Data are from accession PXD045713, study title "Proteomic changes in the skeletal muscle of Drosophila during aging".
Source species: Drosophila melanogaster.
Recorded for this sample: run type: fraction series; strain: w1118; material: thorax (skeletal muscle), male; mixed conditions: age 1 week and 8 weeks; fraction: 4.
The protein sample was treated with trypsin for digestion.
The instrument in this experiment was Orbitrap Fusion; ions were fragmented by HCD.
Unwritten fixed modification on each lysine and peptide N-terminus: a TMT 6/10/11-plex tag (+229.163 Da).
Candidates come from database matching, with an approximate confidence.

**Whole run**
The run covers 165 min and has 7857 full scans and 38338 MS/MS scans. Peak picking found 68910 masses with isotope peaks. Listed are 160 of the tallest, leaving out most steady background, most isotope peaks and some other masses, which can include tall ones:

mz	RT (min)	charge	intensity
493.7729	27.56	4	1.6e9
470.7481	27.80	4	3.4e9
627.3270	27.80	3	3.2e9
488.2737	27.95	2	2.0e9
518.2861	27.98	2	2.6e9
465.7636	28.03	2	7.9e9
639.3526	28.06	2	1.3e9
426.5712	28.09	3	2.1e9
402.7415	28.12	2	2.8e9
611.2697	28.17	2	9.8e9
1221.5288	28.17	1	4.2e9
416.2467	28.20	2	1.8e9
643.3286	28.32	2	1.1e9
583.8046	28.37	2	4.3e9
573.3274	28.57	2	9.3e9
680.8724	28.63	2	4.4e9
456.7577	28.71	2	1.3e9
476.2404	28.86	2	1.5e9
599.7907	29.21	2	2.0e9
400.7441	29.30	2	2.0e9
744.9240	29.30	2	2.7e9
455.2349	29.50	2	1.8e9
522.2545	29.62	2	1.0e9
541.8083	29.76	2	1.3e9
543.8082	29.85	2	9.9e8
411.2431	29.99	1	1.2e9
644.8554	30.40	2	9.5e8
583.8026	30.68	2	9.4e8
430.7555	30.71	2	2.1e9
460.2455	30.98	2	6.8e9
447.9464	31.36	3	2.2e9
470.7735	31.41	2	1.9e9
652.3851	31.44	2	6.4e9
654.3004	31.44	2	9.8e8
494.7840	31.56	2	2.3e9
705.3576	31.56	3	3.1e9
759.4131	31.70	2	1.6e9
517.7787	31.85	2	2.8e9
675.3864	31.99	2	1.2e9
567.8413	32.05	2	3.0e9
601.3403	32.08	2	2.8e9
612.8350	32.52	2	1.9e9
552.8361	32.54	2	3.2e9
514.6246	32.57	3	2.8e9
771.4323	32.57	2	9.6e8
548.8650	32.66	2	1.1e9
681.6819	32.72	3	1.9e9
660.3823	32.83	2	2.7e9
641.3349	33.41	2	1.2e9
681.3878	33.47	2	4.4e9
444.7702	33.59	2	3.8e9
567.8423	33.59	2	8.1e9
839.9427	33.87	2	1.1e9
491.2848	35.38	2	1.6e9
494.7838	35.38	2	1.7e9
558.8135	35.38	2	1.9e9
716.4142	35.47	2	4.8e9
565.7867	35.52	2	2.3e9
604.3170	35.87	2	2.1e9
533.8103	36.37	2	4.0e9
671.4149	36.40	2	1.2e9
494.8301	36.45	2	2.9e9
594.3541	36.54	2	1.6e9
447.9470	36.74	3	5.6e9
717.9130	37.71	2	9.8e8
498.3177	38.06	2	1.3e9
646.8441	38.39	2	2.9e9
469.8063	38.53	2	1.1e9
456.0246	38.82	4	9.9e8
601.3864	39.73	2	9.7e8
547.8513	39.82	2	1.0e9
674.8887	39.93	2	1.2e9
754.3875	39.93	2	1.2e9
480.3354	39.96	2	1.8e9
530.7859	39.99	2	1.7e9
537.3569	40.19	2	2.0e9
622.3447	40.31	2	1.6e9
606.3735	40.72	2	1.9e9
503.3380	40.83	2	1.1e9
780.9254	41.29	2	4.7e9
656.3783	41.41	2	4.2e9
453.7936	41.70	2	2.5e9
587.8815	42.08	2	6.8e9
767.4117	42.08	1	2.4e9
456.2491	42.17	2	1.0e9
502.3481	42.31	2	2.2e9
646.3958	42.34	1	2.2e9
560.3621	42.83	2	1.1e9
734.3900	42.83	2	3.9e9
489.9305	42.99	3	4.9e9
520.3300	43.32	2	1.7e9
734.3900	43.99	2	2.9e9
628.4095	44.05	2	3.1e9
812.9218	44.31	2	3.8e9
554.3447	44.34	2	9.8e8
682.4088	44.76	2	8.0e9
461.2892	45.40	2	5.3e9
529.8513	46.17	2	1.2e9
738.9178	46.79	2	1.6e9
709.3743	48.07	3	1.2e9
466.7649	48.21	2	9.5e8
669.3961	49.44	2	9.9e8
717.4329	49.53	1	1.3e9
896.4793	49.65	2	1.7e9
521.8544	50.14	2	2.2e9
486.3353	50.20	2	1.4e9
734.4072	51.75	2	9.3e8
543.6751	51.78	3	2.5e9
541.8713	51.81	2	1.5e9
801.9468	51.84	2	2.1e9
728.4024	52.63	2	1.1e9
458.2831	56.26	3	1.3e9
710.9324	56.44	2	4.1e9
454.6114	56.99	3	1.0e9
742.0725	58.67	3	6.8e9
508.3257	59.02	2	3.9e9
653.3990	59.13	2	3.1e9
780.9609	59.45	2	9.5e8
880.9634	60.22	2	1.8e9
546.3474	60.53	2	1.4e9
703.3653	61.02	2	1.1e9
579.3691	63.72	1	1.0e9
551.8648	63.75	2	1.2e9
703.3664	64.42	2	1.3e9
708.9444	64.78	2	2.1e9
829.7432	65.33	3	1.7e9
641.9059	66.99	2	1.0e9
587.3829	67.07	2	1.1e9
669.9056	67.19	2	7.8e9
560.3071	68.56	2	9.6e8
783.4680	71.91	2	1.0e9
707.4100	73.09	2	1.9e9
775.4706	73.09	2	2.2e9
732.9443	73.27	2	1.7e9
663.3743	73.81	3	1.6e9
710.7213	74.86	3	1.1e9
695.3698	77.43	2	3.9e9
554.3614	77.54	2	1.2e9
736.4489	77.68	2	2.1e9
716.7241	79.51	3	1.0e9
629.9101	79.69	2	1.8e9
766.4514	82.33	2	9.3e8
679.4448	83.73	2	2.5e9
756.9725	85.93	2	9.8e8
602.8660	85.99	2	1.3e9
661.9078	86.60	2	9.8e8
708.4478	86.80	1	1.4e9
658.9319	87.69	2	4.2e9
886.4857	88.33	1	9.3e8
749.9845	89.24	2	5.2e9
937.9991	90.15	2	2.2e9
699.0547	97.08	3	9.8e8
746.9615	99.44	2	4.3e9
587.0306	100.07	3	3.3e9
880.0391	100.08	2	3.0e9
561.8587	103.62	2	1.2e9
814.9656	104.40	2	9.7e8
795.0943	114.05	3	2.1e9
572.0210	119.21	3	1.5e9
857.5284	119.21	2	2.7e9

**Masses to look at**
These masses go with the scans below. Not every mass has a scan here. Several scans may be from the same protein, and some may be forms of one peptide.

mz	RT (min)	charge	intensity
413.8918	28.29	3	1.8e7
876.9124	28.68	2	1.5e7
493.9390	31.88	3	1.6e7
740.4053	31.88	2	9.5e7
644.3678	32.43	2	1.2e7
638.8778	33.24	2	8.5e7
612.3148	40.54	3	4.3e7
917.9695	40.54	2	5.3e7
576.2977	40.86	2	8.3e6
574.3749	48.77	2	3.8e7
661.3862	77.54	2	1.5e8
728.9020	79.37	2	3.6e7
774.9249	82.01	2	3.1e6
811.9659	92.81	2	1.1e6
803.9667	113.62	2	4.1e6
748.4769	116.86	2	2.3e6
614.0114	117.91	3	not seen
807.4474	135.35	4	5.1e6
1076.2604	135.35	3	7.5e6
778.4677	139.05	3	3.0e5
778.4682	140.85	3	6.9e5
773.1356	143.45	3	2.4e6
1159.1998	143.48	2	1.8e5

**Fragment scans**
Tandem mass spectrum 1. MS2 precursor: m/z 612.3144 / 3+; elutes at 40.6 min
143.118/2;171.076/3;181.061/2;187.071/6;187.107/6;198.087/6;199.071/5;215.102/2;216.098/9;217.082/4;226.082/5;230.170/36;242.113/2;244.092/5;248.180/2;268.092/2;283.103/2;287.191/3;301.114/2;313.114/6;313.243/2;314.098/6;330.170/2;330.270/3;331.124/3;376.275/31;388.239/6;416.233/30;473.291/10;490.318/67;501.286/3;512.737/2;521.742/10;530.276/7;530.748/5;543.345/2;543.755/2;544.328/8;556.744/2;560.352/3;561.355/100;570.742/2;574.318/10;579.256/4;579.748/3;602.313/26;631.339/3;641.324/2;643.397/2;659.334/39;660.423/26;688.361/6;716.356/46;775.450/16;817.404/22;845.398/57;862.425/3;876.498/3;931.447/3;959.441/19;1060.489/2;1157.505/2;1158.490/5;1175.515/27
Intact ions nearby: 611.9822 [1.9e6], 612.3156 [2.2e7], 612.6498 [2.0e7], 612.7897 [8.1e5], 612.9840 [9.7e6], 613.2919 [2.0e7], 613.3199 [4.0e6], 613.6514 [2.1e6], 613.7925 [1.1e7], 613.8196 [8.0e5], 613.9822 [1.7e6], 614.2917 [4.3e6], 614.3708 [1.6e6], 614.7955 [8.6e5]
Peptide: GEWGGENTDVANK
Conf.: confident
Source protein: J domain-containing protein (jdp, Q9TVP3)
Fragment annotation:
- 187.071: GE internal
- 187.107: DV-CO internal
- 198.087: NT-H2O internal
- 199.071: TD-H2O internal
- 215.102: DV internal
- 216.098: NT internal
- 217.082: TD internal
- 226.082: EN-H2O internal
- 230.170: cleaved tag
- 244.092: EN internal
- 283.103: GEN-H2O internal
- 287.191: b1
- 301.114: GEN internal
- 313.114: NTD-H2O internal
- 331.124: NTD internal
- 376.275: y1
- 388.239: a2
- 416.233: b2
- 473.291: y2-NH3
- 490.318: y2
- 543.345: y3-H2O
- 544.328: y3-NH3
- 561.355: y3
- 574.318: a3
- 602.313: b3
- 631.339: a4
- 641.324: b4-H2O
- 643.397: y4-NH3
- 659.334: b4
- 660.423: y4
- 688.361: a5
- 716.356: b5
- 775.450: y5
- 817.404: a6
- 845.398: b6
- 876.498: y6
- 931.447: a7
- 959.441: b7
- 1060.489: b8
- 1157.505: b9-H2O
- 1158.490: b9-NH3
- 1175.515: b9

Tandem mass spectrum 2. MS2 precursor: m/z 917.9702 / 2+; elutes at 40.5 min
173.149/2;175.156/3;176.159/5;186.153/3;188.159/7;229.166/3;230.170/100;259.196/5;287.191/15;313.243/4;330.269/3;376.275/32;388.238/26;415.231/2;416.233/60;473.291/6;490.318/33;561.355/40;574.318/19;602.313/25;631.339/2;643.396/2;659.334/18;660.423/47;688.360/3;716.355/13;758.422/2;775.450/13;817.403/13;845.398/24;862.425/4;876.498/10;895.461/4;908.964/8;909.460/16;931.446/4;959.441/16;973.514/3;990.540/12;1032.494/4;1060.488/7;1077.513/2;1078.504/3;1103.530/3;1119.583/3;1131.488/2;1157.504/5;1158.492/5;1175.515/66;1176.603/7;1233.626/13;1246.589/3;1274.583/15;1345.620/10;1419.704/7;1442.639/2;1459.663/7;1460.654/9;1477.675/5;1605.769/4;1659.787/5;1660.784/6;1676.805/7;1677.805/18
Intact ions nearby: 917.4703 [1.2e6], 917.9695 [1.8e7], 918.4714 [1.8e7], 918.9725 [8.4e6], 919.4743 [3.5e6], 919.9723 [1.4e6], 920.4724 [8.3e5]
The same neutral mass as scan 1, in a different charge state and at about the same time. Shared peaks include scan 1's b8, b9, y1, y2, y3, y4, y5 and y6.
Peptide: GEWGGENTDVANK
Conf.: confident
Source protein: J domain-containing protein (jdp, Q9TVP3)
Fragment annotation:
- 230.170: cleaved tag
- 259.196: a1
- 287.191: b1
- 376.275: y1
- 388.238: a2
- 416.233: b2
- 473.291: y2-NH3
- 490.318: y2
- 561.355: y3
- 574.318: a3
- 602.313: b3
- 631.339: a4
- 643.396: y4-NH3
- 659.334: b4
- 660.423: y4
- 688.360: a5
- 716.355: b5
- 758.422: y5-NH3
- 775.450: y5
- 817.403: a6
- 845.398: b6
- 876.498: y6
- 908.964: parent-H2O²⁺
- 909.460: parent-NH3²⁺
- 931.446: a7
- 959.441: b7
- 973.514: y7-NH3
- 990.540: y7
- 1032.494: a8
- 1060.488: b8
- 1119.583: y8
- 1157.504: b9-H2O
- 1158.492: b9-NH3
- 1175.515: b9
- 1176.603: y9
- 1233.626: y10
- 1246.589: a10
- 1274.583: b10
- 1345.620: b11
- 1419.704: y11
- 1442.639: b12-NH3
- 1459.663: b12
- 1460.654: b12 iso1

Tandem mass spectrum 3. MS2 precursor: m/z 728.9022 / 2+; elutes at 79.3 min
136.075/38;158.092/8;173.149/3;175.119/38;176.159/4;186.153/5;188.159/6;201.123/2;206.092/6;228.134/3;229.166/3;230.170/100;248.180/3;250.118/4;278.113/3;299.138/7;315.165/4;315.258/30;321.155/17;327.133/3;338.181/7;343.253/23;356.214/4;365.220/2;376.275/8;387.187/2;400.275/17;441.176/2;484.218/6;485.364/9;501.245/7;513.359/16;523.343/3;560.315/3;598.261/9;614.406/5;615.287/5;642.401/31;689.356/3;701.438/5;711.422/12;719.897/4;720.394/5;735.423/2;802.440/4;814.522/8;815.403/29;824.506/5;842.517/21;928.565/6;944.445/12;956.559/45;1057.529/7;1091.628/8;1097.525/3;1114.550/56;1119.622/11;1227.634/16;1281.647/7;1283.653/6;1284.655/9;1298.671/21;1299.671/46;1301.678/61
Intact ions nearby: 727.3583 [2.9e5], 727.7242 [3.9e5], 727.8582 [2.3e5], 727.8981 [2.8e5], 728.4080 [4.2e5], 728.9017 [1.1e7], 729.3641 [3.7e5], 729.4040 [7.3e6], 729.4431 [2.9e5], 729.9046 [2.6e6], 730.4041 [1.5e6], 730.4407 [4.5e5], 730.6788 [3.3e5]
Peptide: IGLESLNYYR
Conf.: confident
Source protein: Probable cytochrome P450 12b2, mitochondrial (Cyp12b2, Q9V8M2)
Fragment annotation:
- 136.075: Y immonium
- 158.092: y1-NH3
- 175.119: y1
- 201.123: SL internal
- 228.134: LN internal
- 230.170: cleaved tag
- 250.118: NY-CO internal
- 278.113: NY internal
- 299.138: YY-CO internal
- 315.165: SLN internal
- 315.258: a1
- 321.155: y2-NH3
- 327.133: YY internal
- 338.181: y2
- 343.253: b1
- 387.187: GLES internal
- 400.275: b2
- 441.176: NYY internal
- 484.218: y3-NH3
- 485.364: a3
- 501.245: y3
- 513.359: b3
- 598.261: y4-NH3
- 614.406: a4
- 615.287: y4
- 642.401: b4
- 711.422: b5-H2O
- 719.897: parent-H2O²⁺
- 720.394: parent-NH3²⁺
- 814.522: a6
- 815.403: y6
- 824.506: b6-H2O
- 842.517: b6
- 928.565: a7
- 944.445: y7
- 956.559: b7
- 1057.529: y8
- 1091.628: a8
- 1097.525: y9-NH3
- 1114.550: y9
- 1119.622: b8

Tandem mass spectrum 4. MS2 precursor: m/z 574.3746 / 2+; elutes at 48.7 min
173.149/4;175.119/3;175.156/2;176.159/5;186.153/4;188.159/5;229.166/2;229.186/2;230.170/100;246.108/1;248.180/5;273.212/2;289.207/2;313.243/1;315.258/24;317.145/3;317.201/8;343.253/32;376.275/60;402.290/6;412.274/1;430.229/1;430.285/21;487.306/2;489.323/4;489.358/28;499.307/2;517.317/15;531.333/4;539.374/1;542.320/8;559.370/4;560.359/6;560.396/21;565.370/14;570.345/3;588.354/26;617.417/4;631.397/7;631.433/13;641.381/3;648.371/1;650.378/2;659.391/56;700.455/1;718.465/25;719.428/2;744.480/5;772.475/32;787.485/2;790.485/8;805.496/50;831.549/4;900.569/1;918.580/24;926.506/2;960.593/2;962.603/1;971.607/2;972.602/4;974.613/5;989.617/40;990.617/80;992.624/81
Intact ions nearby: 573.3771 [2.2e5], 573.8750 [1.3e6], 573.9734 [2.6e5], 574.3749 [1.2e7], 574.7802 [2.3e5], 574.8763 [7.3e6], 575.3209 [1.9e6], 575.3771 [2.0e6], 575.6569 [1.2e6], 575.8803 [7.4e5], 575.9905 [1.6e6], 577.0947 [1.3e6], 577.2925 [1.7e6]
Peptide: LSSAAIK
Conf.: confident
Source protein: phosphatidate phosphatase (Lpin, Q8SXP0)
Fragment annotation:
- 230.170: cleaved tag
- 246.108: SSA internal
- 315.258: a1
- 317.145: SSAA internal
- 343.253: b1
- 376.275: y1
- 402.290: a2
- 412.274: b2-H2O
- 430.285: b2
- 489.323: a3
- 489.358: y2
- 499.307: b3-H2O
- 517.317: b3
- 560.359: a4
- 560.396: y3
- 565.370: parent-H2O²⁺
- 570.345: b4-H2O
- 588.354: b4
- 631.397: a5
- 631.433: y4
- 641.381: b5-H2O
- 659.391: b5
- 700.455: y5-H2O
- 718.465: y5
- 744.480: a6
- 772.475: b6
- 787.485: y6-H2O
- 805.496: y6

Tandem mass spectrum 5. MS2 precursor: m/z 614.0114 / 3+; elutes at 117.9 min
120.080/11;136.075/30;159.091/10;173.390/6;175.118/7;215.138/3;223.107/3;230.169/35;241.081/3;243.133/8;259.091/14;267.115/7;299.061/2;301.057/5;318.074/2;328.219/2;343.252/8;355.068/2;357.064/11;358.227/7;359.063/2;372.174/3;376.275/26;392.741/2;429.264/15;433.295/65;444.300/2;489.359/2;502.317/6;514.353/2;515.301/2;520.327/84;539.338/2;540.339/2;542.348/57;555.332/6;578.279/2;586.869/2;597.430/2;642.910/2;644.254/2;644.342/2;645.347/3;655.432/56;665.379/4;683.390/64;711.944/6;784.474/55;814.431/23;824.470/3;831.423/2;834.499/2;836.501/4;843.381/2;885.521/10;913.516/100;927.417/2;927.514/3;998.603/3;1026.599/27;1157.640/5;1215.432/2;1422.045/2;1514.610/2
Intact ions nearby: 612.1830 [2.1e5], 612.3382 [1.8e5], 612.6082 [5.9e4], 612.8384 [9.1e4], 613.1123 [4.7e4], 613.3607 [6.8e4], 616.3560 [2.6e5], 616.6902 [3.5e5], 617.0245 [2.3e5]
Peptide: QALIEELMYSGK
Conf.: confident
Source protein: CDK-activating kinase assembly factor MAT1 (Mat1, Q8SX08)
Fragment annotation:
- 136.075: Y immonium
- 215.138: IE-CO internal
- 230.169: cleaved tag
- 241.081: EE-H2O internal
- 243.133: IE internal
- 259.091: EE internal
- 358.227: b1
- 372.174: IEE internal
- 376.275: y1
- 429.264: b2
- 433.295: y2
- 502.317: y3-H2O
- 514.353: a3
- 520.327: y3
- 542.348: b3
- 655.432: b4
- 665.379: y4-H2O
- 683.390: y4
- 784.474: b5
- 814.431: y5
- 885.521: a6
- 913.516: b6
- 927.514: y6
- 998.603: a7
- 1026.599: b7
- 1157.640: b8

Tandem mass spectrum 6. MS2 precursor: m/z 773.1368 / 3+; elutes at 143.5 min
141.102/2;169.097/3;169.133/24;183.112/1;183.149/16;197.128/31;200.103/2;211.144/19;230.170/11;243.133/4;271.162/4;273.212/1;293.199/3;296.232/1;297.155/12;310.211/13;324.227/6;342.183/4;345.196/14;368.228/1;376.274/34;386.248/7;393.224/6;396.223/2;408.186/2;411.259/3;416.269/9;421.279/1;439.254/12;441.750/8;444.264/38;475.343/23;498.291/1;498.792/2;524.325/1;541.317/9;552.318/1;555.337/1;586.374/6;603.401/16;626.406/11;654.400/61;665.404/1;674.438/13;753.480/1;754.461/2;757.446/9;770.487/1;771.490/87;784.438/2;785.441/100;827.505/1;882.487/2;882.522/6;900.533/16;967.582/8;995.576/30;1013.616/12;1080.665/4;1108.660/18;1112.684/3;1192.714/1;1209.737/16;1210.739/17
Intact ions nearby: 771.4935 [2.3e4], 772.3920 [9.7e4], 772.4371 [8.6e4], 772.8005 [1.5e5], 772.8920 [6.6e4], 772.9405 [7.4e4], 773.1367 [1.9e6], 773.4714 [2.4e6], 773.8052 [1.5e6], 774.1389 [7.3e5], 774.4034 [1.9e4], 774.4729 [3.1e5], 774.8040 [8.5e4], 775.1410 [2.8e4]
Peptide: DVPIMPLLPVIEPAQVK
Conf.: confident
Source protein: BcDNA.GH08312 (Sap-r, Q9Y125)
Fragment annotation:
- 141.102: PA-CO internal
- 169.097: PA internal
- 169.133: VP-CO internal
- 183.149: PI-CO internal
- 197.128: VP internal
- 200.103: AQ internal
- 211.144: PI internal
- 230.170: cleaved tag
- 243.133: IE internal
- 297.155: PAQ internal
- 310.211: VPI internal
- 324.227: PLL internal
- 342.183: PIM internal
- 345.196: b1
- 376.274: y1
- 386.248: y5²⁺
- 396.223: PAQV internal
- 416.269: a2
- 421.279: PLLP internal
- 439.254: PVIE internal
- 444.264: b2
- 475.343: y2
- 541.317: b3
- 552.318: PIMPL internal
- 586.374: y3-NH3
- 603.401: y3
- 626.406: a4
- 654.400: b4
- 665.404: PIMPLL internal
- 674.438: y4
- 754.461: y5-NH3
- 757.446: a5
- 771.490: y5
- 785.441: b5
- 882.487: b6
- 882.522: y6-H2O
- 900.533: y6
- 967.582: a7
- 995.576: b7
- 1013.616: y7
- 1080.665: a8
- 1108.660: b8
- 1112.684: y8
- 1192.714: y9-NH3
- 1209.737: y9
- 1210.739: y9 iso1

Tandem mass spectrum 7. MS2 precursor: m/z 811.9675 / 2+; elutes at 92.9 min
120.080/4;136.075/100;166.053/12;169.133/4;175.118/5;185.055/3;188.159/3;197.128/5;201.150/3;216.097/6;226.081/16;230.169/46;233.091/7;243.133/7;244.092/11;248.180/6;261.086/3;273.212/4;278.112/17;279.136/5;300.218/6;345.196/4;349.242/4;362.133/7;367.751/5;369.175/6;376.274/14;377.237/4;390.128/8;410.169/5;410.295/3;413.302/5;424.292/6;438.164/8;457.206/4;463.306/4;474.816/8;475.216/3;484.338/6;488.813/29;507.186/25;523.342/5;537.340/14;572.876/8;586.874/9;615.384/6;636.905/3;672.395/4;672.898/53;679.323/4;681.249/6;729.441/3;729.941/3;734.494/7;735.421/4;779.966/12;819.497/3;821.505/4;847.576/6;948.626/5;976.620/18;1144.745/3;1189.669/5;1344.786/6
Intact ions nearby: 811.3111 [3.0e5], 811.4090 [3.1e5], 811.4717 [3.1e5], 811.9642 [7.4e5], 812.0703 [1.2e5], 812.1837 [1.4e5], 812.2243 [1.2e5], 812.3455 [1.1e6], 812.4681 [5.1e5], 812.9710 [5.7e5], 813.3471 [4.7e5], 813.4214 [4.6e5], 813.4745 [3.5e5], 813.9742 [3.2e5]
Peptide: FKLEPVGDLM[+15.9949]
Conf.: confident
Source protein: Probable cytochrome P450 12b2, mitochondrial (Cyp12b2, Q9V8M2)
Fragment annotation:
- 120.080: F immonium
- 166.053: y1
- 230.169: cleaved tag
- 279.136: y2
- 349.242: a1
- 369.175: PVGD internal
- 377.237: b1
- 537.340: b5²⁺
- 586.874: b6²⁺
- 615.384: b7²⁺
- 672.898: b8²⁺
- 729.441: b9²⁺
- 729.941: b9²⁺ iso1
- 734.494: b2
- 779.966: parent-CH4SO²⁺
- 847.576: b3
- 948.626: a4
- 976.620: b4
- 1344.786: b8

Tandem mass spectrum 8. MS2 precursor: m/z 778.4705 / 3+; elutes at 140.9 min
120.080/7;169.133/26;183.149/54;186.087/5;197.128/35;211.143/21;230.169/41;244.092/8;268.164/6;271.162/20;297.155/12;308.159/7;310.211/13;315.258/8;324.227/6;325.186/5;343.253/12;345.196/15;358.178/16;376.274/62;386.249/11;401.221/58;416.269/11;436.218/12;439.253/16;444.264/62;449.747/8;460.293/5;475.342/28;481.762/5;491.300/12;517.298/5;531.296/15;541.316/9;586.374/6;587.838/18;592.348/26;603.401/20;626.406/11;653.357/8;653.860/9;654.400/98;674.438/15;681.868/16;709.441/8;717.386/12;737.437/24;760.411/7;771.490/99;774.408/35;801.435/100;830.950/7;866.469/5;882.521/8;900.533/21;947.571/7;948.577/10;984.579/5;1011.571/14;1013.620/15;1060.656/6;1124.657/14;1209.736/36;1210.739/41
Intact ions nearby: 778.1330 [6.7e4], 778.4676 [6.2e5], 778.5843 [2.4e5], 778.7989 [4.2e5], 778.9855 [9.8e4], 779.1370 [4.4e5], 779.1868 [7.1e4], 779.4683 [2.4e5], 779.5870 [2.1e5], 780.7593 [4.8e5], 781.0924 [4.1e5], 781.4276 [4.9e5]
Relative to scan 6, this peptide measures about 16.00 Da heavier. The peaks in common include that scan's y2, y3, y4, y5, y5²⁺, y6, y7 and y9. Shifted by that mass: that scan's b5 to 801.435, b7 to 1011.571, b8 to 1124.657.
Peptide: DVPIM[+15.9949]PLLPVIEPAQVK
Conf.: confident
Source protein: BcDNA.GH08312 (Sap-r, Q9Y125)
Fragment annotation:
- 169.133: VP-CO internal
- 183.149: PI-CO internal
- 197.128: VP internal
- 211.143: PI internal
- 230.169: cleaved tag
- 297.155: PAQ internal
- 310.211: VPI internal
- 324.227: PLL internal
- 345.196: b1
- 358.178: PIM[+15.9949] internal
- 376.274: y1
- 386.249: y5²⁺
- 416.269: a2
- 439.253: PVIE internal
- 444.264: b2
- 475.342: y2
- 541.316: b3
- 586.374: y3-NH3
- 603.401: y3
- 626.406: a4
- 654.400: b4
- 674.438: y4
- 737.437: b5-CH4SO
- 771.490: y5
- 801.435: b5
- 882.521: y6-H2O
- 900.533: y6
- 947.571: b7-CH4SO
- 1011.571: b7
- 1013.620: y7
- 1060.656: b8-CH4SO
- 1124.657: b8
- 1209.736: y9
- 1210.739: y9 iso1

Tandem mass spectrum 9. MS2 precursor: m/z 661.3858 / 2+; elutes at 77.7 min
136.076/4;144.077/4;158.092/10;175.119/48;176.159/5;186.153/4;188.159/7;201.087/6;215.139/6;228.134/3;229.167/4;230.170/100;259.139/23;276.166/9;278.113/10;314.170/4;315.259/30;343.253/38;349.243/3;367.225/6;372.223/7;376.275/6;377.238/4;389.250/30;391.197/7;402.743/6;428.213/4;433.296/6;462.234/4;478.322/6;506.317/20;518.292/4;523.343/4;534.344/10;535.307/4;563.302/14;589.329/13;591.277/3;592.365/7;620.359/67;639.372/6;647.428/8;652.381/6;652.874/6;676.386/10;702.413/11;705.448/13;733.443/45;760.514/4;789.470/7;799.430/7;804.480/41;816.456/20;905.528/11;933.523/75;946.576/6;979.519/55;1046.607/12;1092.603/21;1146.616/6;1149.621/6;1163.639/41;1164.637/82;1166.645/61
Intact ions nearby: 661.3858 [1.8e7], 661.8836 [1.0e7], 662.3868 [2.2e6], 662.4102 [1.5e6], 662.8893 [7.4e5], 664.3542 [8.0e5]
Peptide: LYNIAEITR
Conf.: confident
Source protein: GH07301p (CT9987, Q9W0J9)
Fragment annotation:
- 136.076: Y immonium
- 158.092: y1-NH3
- 175.119: y1
- 201.087: AE internal
- 215.139: IT internal
- 228.134: NI internal
- 230.170: cleaved tag
- 259.139: y2-NH3
- 276.166: y2
- 278.113: YN internal
- 314.170: IAE internal
- 315.259: a1
- 343.253: b1
- 372.223: y3-NH3
- 389.250: y3
- 391.197: YNI internal
- 428.213: NIAE internal
- 462.234: YNIA internal
- 478.322: a2
- 506.317: b2
- 518.292: y4
- 589.329: y5
- 592.365: a3
- 620.359: b3
- 652.381: parent-H2O²⁺
- 652.874: parent-NH3²⁺
- 702.413: y6
- 705.448: a4
- 733.443: b4
- 799.430: y7-NH3
- 804.480: b5
- 816.456: y7
- 905.528: a6
- 933.523: b6
- 979.519: y8
- 1046.607: b7
Further peaks fit a co-eluting peptide: FGEIITGK (2+), giving y1 376.275, y2 433.296, y3 534.344, b3 563.302, y4 647.428, b4 676.386, y5 760.514, b5 789.470, y7 946.576

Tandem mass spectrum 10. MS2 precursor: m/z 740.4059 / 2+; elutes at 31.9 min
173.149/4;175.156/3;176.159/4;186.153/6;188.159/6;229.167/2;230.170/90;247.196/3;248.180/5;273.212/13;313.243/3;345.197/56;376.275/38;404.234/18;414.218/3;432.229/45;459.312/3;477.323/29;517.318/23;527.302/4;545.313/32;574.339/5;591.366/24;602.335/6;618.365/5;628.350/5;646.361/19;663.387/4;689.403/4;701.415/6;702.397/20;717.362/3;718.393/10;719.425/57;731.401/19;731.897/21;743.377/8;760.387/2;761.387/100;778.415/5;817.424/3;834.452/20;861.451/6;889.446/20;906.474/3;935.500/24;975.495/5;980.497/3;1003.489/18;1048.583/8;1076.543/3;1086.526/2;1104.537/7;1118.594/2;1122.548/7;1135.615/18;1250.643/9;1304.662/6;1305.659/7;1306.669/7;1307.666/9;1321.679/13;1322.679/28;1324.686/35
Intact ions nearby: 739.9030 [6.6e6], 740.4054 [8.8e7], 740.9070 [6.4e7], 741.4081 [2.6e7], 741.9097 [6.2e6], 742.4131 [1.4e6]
Peptide: DSLTDQNTK
Conf.: confident
Source protein: Probable cytochrome P450 12b2, mitochondrial (Cyp12b2, Q9V8M2)
Fragment annotation:
- 230.170: cleaved tag
- 345.197: b1
- 376.275: y1
- 404.234: a2
- 414.218: b2-H2O
- 432.229: b2
- 459.312: y2-H2O
- 477.323: y2
- 517.318: a3
- 527.302: b3-H2O
- 545.313: b3
- 574.339: y3-NH3
- 591.366: y3
- 618.365: a4
- 628.350: b4-H2O
- 646.361: b4
- 701.415: y4-H2O
- 702.397: y4-NH3
- 719.425: y4
- 731.401: parent-H2O²⁺
- 731.897: parent-NH3²⁺
- 743.377: b5-H2O
- 761.387: b5
- 817.424: y5-NH3
- 834.452: y5
- 861.451: a6
- 889.446: b6
- 935.500: y6
- 975.495: a7
- 1003.489: b7
- 1048.583: y7
- 1076.543: a8
- 1086.526: b8-H2O
- 1104.537: b8
- 1118.594: y8-NH3
- 1135.615: y8

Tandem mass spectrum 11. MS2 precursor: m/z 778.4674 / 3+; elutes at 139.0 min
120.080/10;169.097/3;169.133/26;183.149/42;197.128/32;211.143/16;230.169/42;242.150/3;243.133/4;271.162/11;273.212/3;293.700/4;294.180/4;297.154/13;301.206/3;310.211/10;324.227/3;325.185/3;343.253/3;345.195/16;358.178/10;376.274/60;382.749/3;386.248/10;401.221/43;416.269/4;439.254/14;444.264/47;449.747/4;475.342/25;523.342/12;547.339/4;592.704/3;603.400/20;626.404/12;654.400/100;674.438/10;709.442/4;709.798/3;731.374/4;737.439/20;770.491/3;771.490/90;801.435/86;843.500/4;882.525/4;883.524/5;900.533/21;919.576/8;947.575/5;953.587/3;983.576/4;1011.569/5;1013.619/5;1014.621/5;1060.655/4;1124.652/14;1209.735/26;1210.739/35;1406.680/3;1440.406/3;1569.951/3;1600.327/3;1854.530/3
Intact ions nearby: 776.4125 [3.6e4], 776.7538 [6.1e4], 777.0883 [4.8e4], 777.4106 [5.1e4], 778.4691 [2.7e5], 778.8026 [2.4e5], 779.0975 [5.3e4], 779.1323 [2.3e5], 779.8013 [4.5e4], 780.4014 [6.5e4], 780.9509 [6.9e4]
Same precursor as scan 8, but 2 min earlier. Shared peaks include scan 8's y2, y3, y4, y5, y5²⁺, y6, y7 and y9.
Peptide: DVPIM[+15.9949]PLLPVIEPAQVK
Conf.: confident
Source protein: BcDNA.GH08312 (Sap-r, Q9Y125)
Fragment annotation:
- 169.097: PA internal
- 169.133: VP-CO internal
- 183.149: PI-CO internal
- 197.128: VP internal
- 211.143: PI internal
- 230.169: cleaved tag
- 243.133: IE internal
- 297.154: PAQ internal
- 310.211: VPI internal
- 324.227: PLL internal
- 345.195: b1
- 358.178: PIM[+15.9949] internal
- 376.274: y1
- 386.248: y5²⁺
- 416.269: a2
- 439.254: PVIE internal
- 444.264: b2
- 475.342: y2
- 603.400: y3
- 626.404: a4
- 654.400: b4
- 674.438: y4
- 737.439: b5-CH4SO
- 771.490: y5
- 801.435: b5
- 882.525: y6-H2O
- 900.533: y6
- 947.575: b7-CH4SO
- 983.576: a7
- 1011.569: b7
- 1013.619: y7
- 1014.621: y7 iso1
- 1060.655: b8-CH4SO
- 1124.652: b8
- 1209.735: y9
- 1210.739: y9 iso1

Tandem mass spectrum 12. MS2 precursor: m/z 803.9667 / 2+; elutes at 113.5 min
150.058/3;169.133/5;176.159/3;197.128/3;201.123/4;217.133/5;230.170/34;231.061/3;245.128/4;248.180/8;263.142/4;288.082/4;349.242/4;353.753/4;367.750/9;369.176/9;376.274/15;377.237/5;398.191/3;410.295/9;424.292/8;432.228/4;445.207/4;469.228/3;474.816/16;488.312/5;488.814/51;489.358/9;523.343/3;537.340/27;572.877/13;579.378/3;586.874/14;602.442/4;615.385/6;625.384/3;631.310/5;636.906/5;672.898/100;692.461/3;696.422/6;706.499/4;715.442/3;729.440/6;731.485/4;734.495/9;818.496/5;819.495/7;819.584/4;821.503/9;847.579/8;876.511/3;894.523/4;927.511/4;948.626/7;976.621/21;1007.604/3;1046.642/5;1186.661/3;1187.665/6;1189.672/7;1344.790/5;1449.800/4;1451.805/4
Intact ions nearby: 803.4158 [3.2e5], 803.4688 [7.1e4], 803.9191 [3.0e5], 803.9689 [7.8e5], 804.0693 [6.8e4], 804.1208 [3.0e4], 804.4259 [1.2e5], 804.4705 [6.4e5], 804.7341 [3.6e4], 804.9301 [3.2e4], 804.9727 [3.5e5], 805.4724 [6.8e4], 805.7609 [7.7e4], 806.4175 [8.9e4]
Compared with scan 7, the neutral mass is about 16.00 Da lighter. Shared peaks include scan 7's b3, b4, b5²⁺, b6²⁺, b7²⁺, b8, b8²⁺ and b9²⁺. Moved by the same mass: that scan's y2 to 263.142.
Peptide: FKLEPVGDLM
Conf.: confident
Source protein: Probable cytochrome P450 12b2, mitochondrial (Cyp12b2, Q9V8M2)
Fragment annotation:
- 150.058: y1
- 230.170: cleaved tag
- 263.142: y2
- 349.242: a1
- 369.176: PVGD internal
- 377.237: b1
- 537.340: b5²⁺
- 586.874: b6²⁺
- 615.385: b7²⁺
- 631.310: y6
- 672.898: b8²⁺
- 706.499: a2
- 729.440: b9²⁺
- 734.495: b2
- 819.584: a3
- 847.579: b3
- 948.626: a4
- 976.621: b4
- 1344.790: b8

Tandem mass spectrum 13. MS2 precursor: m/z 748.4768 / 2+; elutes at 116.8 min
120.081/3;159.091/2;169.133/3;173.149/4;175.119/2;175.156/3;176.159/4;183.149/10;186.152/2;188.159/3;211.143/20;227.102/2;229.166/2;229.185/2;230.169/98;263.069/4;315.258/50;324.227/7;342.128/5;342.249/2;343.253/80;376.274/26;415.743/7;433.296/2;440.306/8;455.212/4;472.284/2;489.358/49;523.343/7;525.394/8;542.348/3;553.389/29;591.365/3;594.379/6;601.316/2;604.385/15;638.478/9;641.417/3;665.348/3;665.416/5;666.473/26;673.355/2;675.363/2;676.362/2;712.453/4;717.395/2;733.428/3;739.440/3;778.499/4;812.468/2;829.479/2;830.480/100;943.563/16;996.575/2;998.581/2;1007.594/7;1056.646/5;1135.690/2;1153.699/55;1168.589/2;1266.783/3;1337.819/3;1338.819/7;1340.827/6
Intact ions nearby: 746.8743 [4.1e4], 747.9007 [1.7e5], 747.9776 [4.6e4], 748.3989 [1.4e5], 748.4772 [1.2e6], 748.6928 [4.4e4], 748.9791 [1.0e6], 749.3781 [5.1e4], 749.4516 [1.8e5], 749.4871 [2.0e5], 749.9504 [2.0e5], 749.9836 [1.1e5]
Peptide: LPLLPEDLK
Conf.: confident
Source protein: N-acetylgalactosaminyltransferase 6 (Pgant6, Q6WV16)
Fragment annotation:
- 183.149: PL-CO internal
- 211.143: PL internal
- 227.102: PE internal
- 230.169: cleaved tag
- 315.258: a1
- 324.227: PLL internal
- 342.128: PED internal
- 343.253: b1
- 376.274: y1
- 415.743: y5²⁺
- 440.306: b2
- 455.212: LPED internal
- 472.284: y6²⁺
- 489.358: y2
- 525.394: a3
- 553.389: b3
- 604.385: y3
- 638.478: a4
- 665.348: PLLPED internal
- 666.473: b4
- 733.428: y4
- 812.468: y5-H2O
- 830.480: y5
- 943.563: y6
- 1007.594: b7
- 1056.646: y7
- 1135.690: y8-H2O
- 1153.699: y8

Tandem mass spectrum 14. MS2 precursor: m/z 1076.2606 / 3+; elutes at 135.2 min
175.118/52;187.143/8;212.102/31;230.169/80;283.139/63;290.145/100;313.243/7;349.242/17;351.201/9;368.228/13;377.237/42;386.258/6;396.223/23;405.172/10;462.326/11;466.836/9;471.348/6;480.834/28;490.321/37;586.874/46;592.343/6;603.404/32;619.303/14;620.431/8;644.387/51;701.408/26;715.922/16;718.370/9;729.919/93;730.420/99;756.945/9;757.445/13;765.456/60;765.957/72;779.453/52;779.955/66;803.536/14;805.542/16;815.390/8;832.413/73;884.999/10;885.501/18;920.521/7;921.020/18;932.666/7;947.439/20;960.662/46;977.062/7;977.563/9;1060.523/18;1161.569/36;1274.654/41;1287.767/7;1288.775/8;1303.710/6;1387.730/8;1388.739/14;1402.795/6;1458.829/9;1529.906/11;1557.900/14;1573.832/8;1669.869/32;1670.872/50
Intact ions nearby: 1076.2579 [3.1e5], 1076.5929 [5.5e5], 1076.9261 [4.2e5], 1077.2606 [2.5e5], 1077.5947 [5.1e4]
Peptide: FILKPDDNGVPNAILTLDNVTLDDR
Conf.: confident
Source protein: Basigin, isoform G (Bsg, Q7KTJ7)
Fragment annotation:
- 175.118: y1
- 212.102: PN internal
- 230.169: cleaved tag
- 283.139: PNA internal
- 290.145: y2
- 349.242: a1
- 377.237: b1
- 396.223: PNAI internal
- 405.172: y3
- 462.326: a2
- 471.348: LK internal
- 480.834: b4²⁺
- 490.321: b2
- 586.874: b6²⁺
- 603.404: b3
- 619.303: y5
- 644.387: b7²⁺
- 701.408: b8²⁺
- 718.370: y6
- 729.919: b9²⁺
- 730.420: b9²⁺ iso1
- 779.453: b10²⁺
- 779.955: b10²⁺ iso1
- 815.390: y7-NH3
- 832.413: y7
- 884.999: b12²⁺
- 885.501: b12²⁺ iso1
- 920.521: b13²⁺
- 932.666: a4
- 947.439: y8
- 960.662: b4
- 977.062: b14²⁺
- 977.563: b14²⁺ iso1
- 1060.523: y9
- 1161.569: y10
- 1274.654: y11
- 1287.767: b7
- 1288.775: b7 iso1
- 1387.730: y12
- 1402.795: b22-H2O²⁺
- 1458.829: b9
- 1529.906: a10
- 1557.900: b10
- 1669.869: y15
- 1670.872: y15 iso1

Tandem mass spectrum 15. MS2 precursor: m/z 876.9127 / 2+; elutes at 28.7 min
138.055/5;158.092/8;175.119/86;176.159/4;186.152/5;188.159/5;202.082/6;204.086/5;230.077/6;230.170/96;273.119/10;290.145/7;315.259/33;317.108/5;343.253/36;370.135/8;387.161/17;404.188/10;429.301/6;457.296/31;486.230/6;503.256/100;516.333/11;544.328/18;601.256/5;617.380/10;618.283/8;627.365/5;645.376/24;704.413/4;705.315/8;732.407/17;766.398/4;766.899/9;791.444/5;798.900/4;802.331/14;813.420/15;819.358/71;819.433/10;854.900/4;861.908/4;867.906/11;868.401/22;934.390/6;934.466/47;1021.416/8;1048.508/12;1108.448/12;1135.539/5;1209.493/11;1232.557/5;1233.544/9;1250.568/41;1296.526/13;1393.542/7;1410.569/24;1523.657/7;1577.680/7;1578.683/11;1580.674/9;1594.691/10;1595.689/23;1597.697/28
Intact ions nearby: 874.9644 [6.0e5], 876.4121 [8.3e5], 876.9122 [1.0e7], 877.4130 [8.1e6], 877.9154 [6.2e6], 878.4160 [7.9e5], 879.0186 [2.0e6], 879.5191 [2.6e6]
Peptide: LNSTSSDNSDVNDR
Conf.: confident
Source protein: Uncharacterized protein, isoform B (CG32543, M9PHI8)
Fragment annotation:
- 158.092: y1-NH3
- 175.119: y1
- 202.082: NS internal
- 230.077: DN internal
- 230.170: cleaved tag
- 273.119: y2-NH3
- 290.145: y2
- 315.259: a1
- 317.108: SDN internal
- 343.253: b1
- 387.161: y3-NH3
- 404.188: y3
- 429.301: a2
- 457.296: b2
- 486.230: y4-NH3
- 503.256: y4
- 516.333: a3
- 544.328: b3
- 601.256: y5-NH3
- 617.380: a4
- 618.283: y5
- 627.365: b4-H2O
- 645.376: b4
- 704.413: a5
- 705.315: y6
- 732.407: b5
- 791.444: a6
- 802.331: y7-NH3
- 819.358: y7
- 819.433: b6
- 867.906: parent-H2O²⁺
- 868.401: parent-NH3²⁺
- 934.390: y8
- 934.466: b7
- 1021.416: y9
- 1048.508: b8
- 1108.448: y10
- 1135.539: b9
- 1209.493: y11
- 1232.557: b10-H2O
- 1233.544: b10-NH3
- 1250.568: b10
- 1296.526: y12
- 1393.542: y13-NH3
- 1410.569: y13

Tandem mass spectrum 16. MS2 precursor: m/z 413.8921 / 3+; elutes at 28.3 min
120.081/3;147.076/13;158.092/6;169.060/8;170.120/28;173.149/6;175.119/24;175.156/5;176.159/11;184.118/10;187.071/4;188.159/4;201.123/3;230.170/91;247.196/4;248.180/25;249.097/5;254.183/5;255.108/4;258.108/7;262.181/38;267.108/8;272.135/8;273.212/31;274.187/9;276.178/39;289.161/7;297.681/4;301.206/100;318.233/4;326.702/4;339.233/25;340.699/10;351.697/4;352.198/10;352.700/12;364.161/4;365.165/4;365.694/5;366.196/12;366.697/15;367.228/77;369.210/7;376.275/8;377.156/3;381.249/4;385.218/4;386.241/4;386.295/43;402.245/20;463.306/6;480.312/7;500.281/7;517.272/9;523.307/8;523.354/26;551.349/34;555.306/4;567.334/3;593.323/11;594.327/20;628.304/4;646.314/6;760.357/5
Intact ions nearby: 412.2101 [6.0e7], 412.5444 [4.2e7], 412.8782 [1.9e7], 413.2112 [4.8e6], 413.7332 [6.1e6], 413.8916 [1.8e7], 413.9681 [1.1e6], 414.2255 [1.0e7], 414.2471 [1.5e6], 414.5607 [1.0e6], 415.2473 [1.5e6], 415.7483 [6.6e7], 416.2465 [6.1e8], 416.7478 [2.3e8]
Peptide: HLNEDLNR
Conf.: confident
Source protein: Seminal fluid protein 78E, isoform B (Sfp78E, M9PG65)
Fragment annotation:
- 158.092: y1-NH3
- 175.119: y1
- 184.118: b1²⁺
- 230.170: cleaved tag
- 272.135: y2-NH3
- 289.161: y2
- 297.681: b3²⁺
- 339.233: a1
- 367.228: b1
- 385.218: y3-NH3
- 402.245: y3
- 480.312: b2
- 517.272: y4
- 628.304: y5-H2O
- 646.314: y5
- 760.357: y6

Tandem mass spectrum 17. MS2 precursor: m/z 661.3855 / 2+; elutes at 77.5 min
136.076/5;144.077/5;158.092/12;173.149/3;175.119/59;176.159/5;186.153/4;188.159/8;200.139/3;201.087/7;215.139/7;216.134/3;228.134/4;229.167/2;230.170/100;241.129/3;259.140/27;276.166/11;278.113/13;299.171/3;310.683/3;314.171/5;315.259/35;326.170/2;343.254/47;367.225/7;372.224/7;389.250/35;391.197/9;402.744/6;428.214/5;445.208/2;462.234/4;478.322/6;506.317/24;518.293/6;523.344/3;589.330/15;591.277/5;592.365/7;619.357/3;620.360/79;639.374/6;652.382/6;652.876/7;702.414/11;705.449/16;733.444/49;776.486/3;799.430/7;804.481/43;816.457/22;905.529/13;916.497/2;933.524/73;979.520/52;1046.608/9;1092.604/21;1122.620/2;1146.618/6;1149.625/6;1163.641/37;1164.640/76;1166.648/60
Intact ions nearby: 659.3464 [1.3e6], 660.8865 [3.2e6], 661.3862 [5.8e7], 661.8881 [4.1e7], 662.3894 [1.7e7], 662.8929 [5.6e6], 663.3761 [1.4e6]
Same precursor as scan 9 and at about the same time. Shared peaks include scan 9's y1, y2, y3, y4, y5, y6, y7 and y8.
Peptide: LYNIAEITR
Conf.: confident
Source protein: GH07301p (CT9987, Q9W0J9)
Fragment annotation:
- 136.076: Y immonium
- 158.092: y1-NH3
- 175.119: y1
- 200.139: NI-CO internal
- 201.087: AE internal
- 215.139: IT internal
- 228.134: NI internal
- 230.170: cleaved tag
- 259.140: y2-NH3
- 276.166: y2
- 278.113: YN internal
- 299.171: NIA internal
- 314.171: IAE internal
- 315.259: a1
- 343.254: b1
- 372.224: y3-NH3
- 389.250: y3
- 391.197: YNI internal
- 428.214: NIAE internal
- 462.234: YNIA internal
- 478.322: a2
- 506.317: b2
- 518.293: y4
- 589.330: y5
- 592.365: a3
- 620.360: b3
- 652.382: parent-H2O²⁺
- 652.876: parent-NH3²⁺
- 702.414: y6
- 705.449: a4
- 733.444: b4
- 776.486: a5
- 799.430: y7-NH3
- 804.481: b5
- 816.457: y7
- 905.529: a6
- 916.497: b6-NH3
- 933.524: b6
- 979.520: y8
- 1046.608: b7

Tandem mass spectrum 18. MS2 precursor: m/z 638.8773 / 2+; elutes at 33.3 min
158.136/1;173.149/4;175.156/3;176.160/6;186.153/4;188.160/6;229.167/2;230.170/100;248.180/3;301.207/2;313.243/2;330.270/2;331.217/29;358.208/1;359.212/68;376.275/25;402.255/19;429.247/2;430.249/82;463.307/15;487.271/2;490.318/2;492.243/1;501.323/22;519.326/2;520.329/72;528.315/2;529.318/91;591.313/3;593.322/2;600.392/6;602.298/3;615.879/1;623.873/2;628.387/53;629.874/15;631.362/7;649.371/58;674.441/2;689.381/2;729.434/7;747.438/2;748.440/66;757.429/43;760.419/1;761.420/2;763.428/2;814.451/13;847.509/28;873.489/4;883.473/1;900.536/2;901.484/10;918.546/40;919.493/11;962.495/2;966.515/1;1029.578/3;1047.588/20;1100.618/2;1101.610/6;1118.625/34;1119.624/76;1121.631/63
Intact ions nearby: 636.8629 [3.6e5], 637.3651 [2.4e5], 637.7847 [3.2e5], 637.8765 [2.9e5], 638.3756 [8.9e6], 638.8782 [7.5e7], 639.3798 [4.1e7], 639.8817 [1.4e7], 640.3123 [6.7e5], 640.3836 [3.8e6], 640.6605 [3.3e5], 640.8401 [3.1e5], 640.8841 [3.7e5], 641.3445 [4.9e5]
Peptide: EAVVEGSK
Conf.: confident
Source protein: phosphatidate phosphatase (Lpin, Q8SXP0)
Fragment annotation:
- 230.170: cleaved tag
- 331.217: a1
- 359.212: b1
- 376.275: y1
- 402.255: a2
- 430.249: b2
- 463.307: y2
- 501.323: a3
- 520.329: y3
- 529.318: b3
- 600.392: a4
- 628.387: b4
- 629.874: parent-H2O²⁺
- 631.362: y4-H2O
- 649.371: y4
- 729.434: a5
- 748.440: y5
- 757.429: b5
- 814.451: b6
- 847.509: y6
- 873.489: a7
- 883.473: b7-H2O
- 900.536: y7-H2O
- 901.484: b7
- 918.546: y7

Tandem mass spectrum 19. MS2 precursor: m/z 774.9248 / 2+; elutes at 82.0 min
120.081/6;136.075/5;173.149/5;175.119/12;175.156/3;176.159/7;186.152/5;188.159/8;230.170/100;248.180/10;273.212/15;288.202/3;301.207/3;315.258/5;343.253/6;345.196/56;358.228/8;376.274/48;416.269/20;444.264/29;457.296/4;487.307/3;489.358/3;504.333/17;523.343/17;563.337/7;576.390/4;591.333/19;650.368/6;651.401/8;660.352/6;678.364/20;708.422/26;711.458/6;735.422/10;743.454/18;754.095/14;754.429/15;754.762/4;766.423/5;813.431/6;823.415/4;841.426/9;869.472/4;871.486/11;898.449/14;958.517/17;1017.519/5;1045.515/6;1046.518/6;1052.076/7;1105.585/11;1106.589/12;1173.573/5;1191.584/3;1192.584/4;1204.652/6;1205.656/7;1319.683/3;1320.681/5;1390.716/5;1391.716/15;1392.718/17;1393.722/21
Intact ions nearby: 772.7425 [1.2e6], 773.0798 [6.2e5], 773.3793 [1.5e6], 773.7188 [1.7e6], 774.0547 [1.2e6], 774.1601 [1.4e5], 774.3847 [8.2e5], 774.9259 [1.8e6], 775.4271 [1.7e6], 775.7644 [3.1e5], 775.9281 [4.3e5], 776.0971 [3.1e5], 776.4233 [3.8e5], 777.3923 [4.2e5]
Peptide: DVFSYGFQK
Conf.: confident
Source protein: LD13933p1 (Dmel\CG14408, Q8IR46)
Fragment annotation:
- 120.081: F immonium
- 136.075: Y immonium
- 230.170: cleaved tag
- 345.196: b1
- 376.274: y1
- 416.269: a2
- 444.264: b2
- 487.307: y2-NH3
- 504.333: y2
- 563.337: a3
- 591.333: b3
- 650.368: a4
- 651.401: y3
- 660.352: b4-H2O
- 678.364: b4
- 708.422: y4
- 813.431: a5
- 823.415: b5-H2O
- 841.426: b5
- 871.486: y5
- 898.449: b6
- 958.517: y6
- 1017.519: a7
- 1045.515: b7
- 1046.518: b7 iso1
- 1105.585: y7
- 1106.589: y7 iso1
- 1173.573: b8
- 1204.652: y8
- 1205.656: y8 iso1

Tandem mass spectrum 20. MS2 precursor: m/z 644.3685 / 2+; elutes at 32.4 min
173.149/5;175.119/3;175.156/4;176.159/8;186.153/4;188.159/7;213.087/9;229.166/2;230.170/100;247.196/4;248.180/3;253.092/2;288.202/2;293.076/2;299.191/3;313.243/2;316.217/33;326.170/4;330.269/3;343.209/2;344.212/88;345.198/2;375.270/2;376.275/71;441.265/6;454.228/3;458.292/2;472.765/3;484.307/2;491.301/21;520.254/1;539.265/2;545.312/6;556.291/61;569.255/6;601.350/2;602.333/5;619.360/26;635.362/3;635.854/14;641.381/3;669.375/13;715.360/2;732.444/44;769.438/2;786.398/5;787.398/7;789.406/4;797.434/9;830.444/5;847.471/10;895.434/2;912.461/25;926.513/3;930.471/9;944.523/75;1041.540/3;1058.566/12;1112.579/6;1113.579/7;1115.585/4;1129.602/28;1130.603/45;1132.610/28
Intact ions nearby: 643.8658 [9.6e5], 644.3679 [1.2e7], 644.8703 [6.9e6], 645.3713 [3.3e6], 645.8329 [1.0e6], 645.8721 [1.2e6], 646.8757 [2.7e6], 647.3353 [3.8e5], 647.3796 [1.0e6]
Peptide: NPDIQDK
Conf.: confident
Source protein: Cytochrome P450 6a8 (Cyp6a8, Q27593)
Fragment annotation:
- 213.087: PD internal
- 230.170: cleaved tag
- 316.217: a1
- 326.170: PDI internal
- 344.212: b1
- 376.275: y1
- 441.265: b2
- 454.228: PDIQ internal
- 472.765: y6²⁺
- 491.301: y2
- 539.265: b3-NH3
- 556.291: b3
- 569.255: PDIQD internal
- 601.350: y3-H2O
- 602.333: y3-NH3
- 619.360: y3
- 635.362: parent-H2O²⁺
- 635.854: parent-NH3²⁺
- 641.381: a4
- 669.375: b4
- 732.444: y4
- 769.438: a5
- 797.434: b5
- 830.444: y5-NH3
- 847.471: y5
- 895.434: b6-NH3
- 912.461: b6
- 926.513: y6-H2O
- 944.523: y6

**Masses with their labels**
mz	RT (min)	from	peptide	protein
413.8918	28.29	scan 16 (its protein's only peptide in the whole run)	HLNEDLNR	Sfp78E (rests on one peptide)
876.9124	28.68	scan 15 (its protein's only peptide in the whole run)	LNSTSSDNSDVNDR	Uncharacterized protein, isoform B (M9PHI8) (rests on one peptide)
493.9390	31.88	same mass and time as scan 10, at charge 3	DSLTDQNTK	Cyp12b2
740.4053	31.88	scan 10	DSLTDQNTK	Cyp12b2
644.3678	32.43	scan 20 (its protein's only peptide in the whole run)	NPDIQDK	Cyp6a8 (rests on one peptide)
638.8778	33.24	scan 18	EAVVEGSK	Lpin
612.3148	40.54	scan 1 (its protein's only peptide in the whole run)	GEWGGENTDVANK	jdp (rests on one peptide)
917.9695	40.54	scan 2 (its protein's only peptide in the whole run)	GEWGGENTDVANK	jdp (rests on one peptide)
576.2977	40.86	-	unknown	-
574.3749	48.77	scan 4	LSSAAIK	Lpin
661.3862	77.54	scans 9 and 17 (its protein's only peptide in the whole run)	LYNIAEITR	GH07301p (Q9W0J9) (rests on one peptide)
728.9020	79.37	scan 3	IGLESLNYYR	Cyp12b2
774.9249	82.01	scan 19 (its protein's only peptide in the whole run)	DVFSYGFQK	LD13933p1 (Q8IR46) (rests on one peptide)
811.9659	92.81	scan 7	FKLEPVGDLM[+15.9949]	Cyp12b2
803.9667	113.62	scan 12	FKLEPVGDLM	Cyp12b2
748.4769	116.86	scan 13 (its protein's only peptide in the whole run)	LPLLPEDLK	Pgant6 (rests on one peptide)
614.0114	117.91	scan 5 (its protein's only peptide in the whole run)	QALIEELMYSGK	Mat1 (rests on one peptide)
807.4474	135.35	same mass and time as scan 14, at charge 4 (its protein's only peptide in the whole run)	FILKPDDNGVPNAILTLDNVTLDDR	Bsg (rests on one peptide)
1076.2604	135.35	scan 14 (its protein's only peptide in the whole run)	FILKPDDNGVPNAILTLDNVTLDDR	Bsg (rests on one peptide)
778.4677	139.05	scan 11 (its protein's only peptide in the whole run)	DVPIM[+15.9949]PLLPVIEPAQVK	Sap-r (rests on one peptide)
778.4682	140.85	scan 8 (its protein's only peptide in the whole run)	DVPIM[+15.9949]PLLPVIEPAQVK	Sap-r (rests on one peptide)
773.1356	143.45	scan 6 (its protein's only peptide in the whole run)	DVPIMPLLPVIEPAQVK	Sap-r (rests on one peptide)
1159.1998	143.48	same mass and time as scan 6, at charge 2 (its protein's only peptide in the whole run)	DVPIMPLLPVIEPAQVK	Sap-r (rests on one peptide)

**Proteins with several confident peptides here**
- Scans 3, 7, 10 and 12: 3 peptides of Probable cytochrome P450 12b2, mitochondrial (Cyp12b2, Q9V8M2). These scans cover residues 128-137, 370-378 and 526-535 of its 535 residues.
- Scans 4 and 18: 2 peptides of phosphatidate phosphatase (Lpin, Q8SXP0). These scans cover residues 157-164 and 764-770 of its 1089 residues.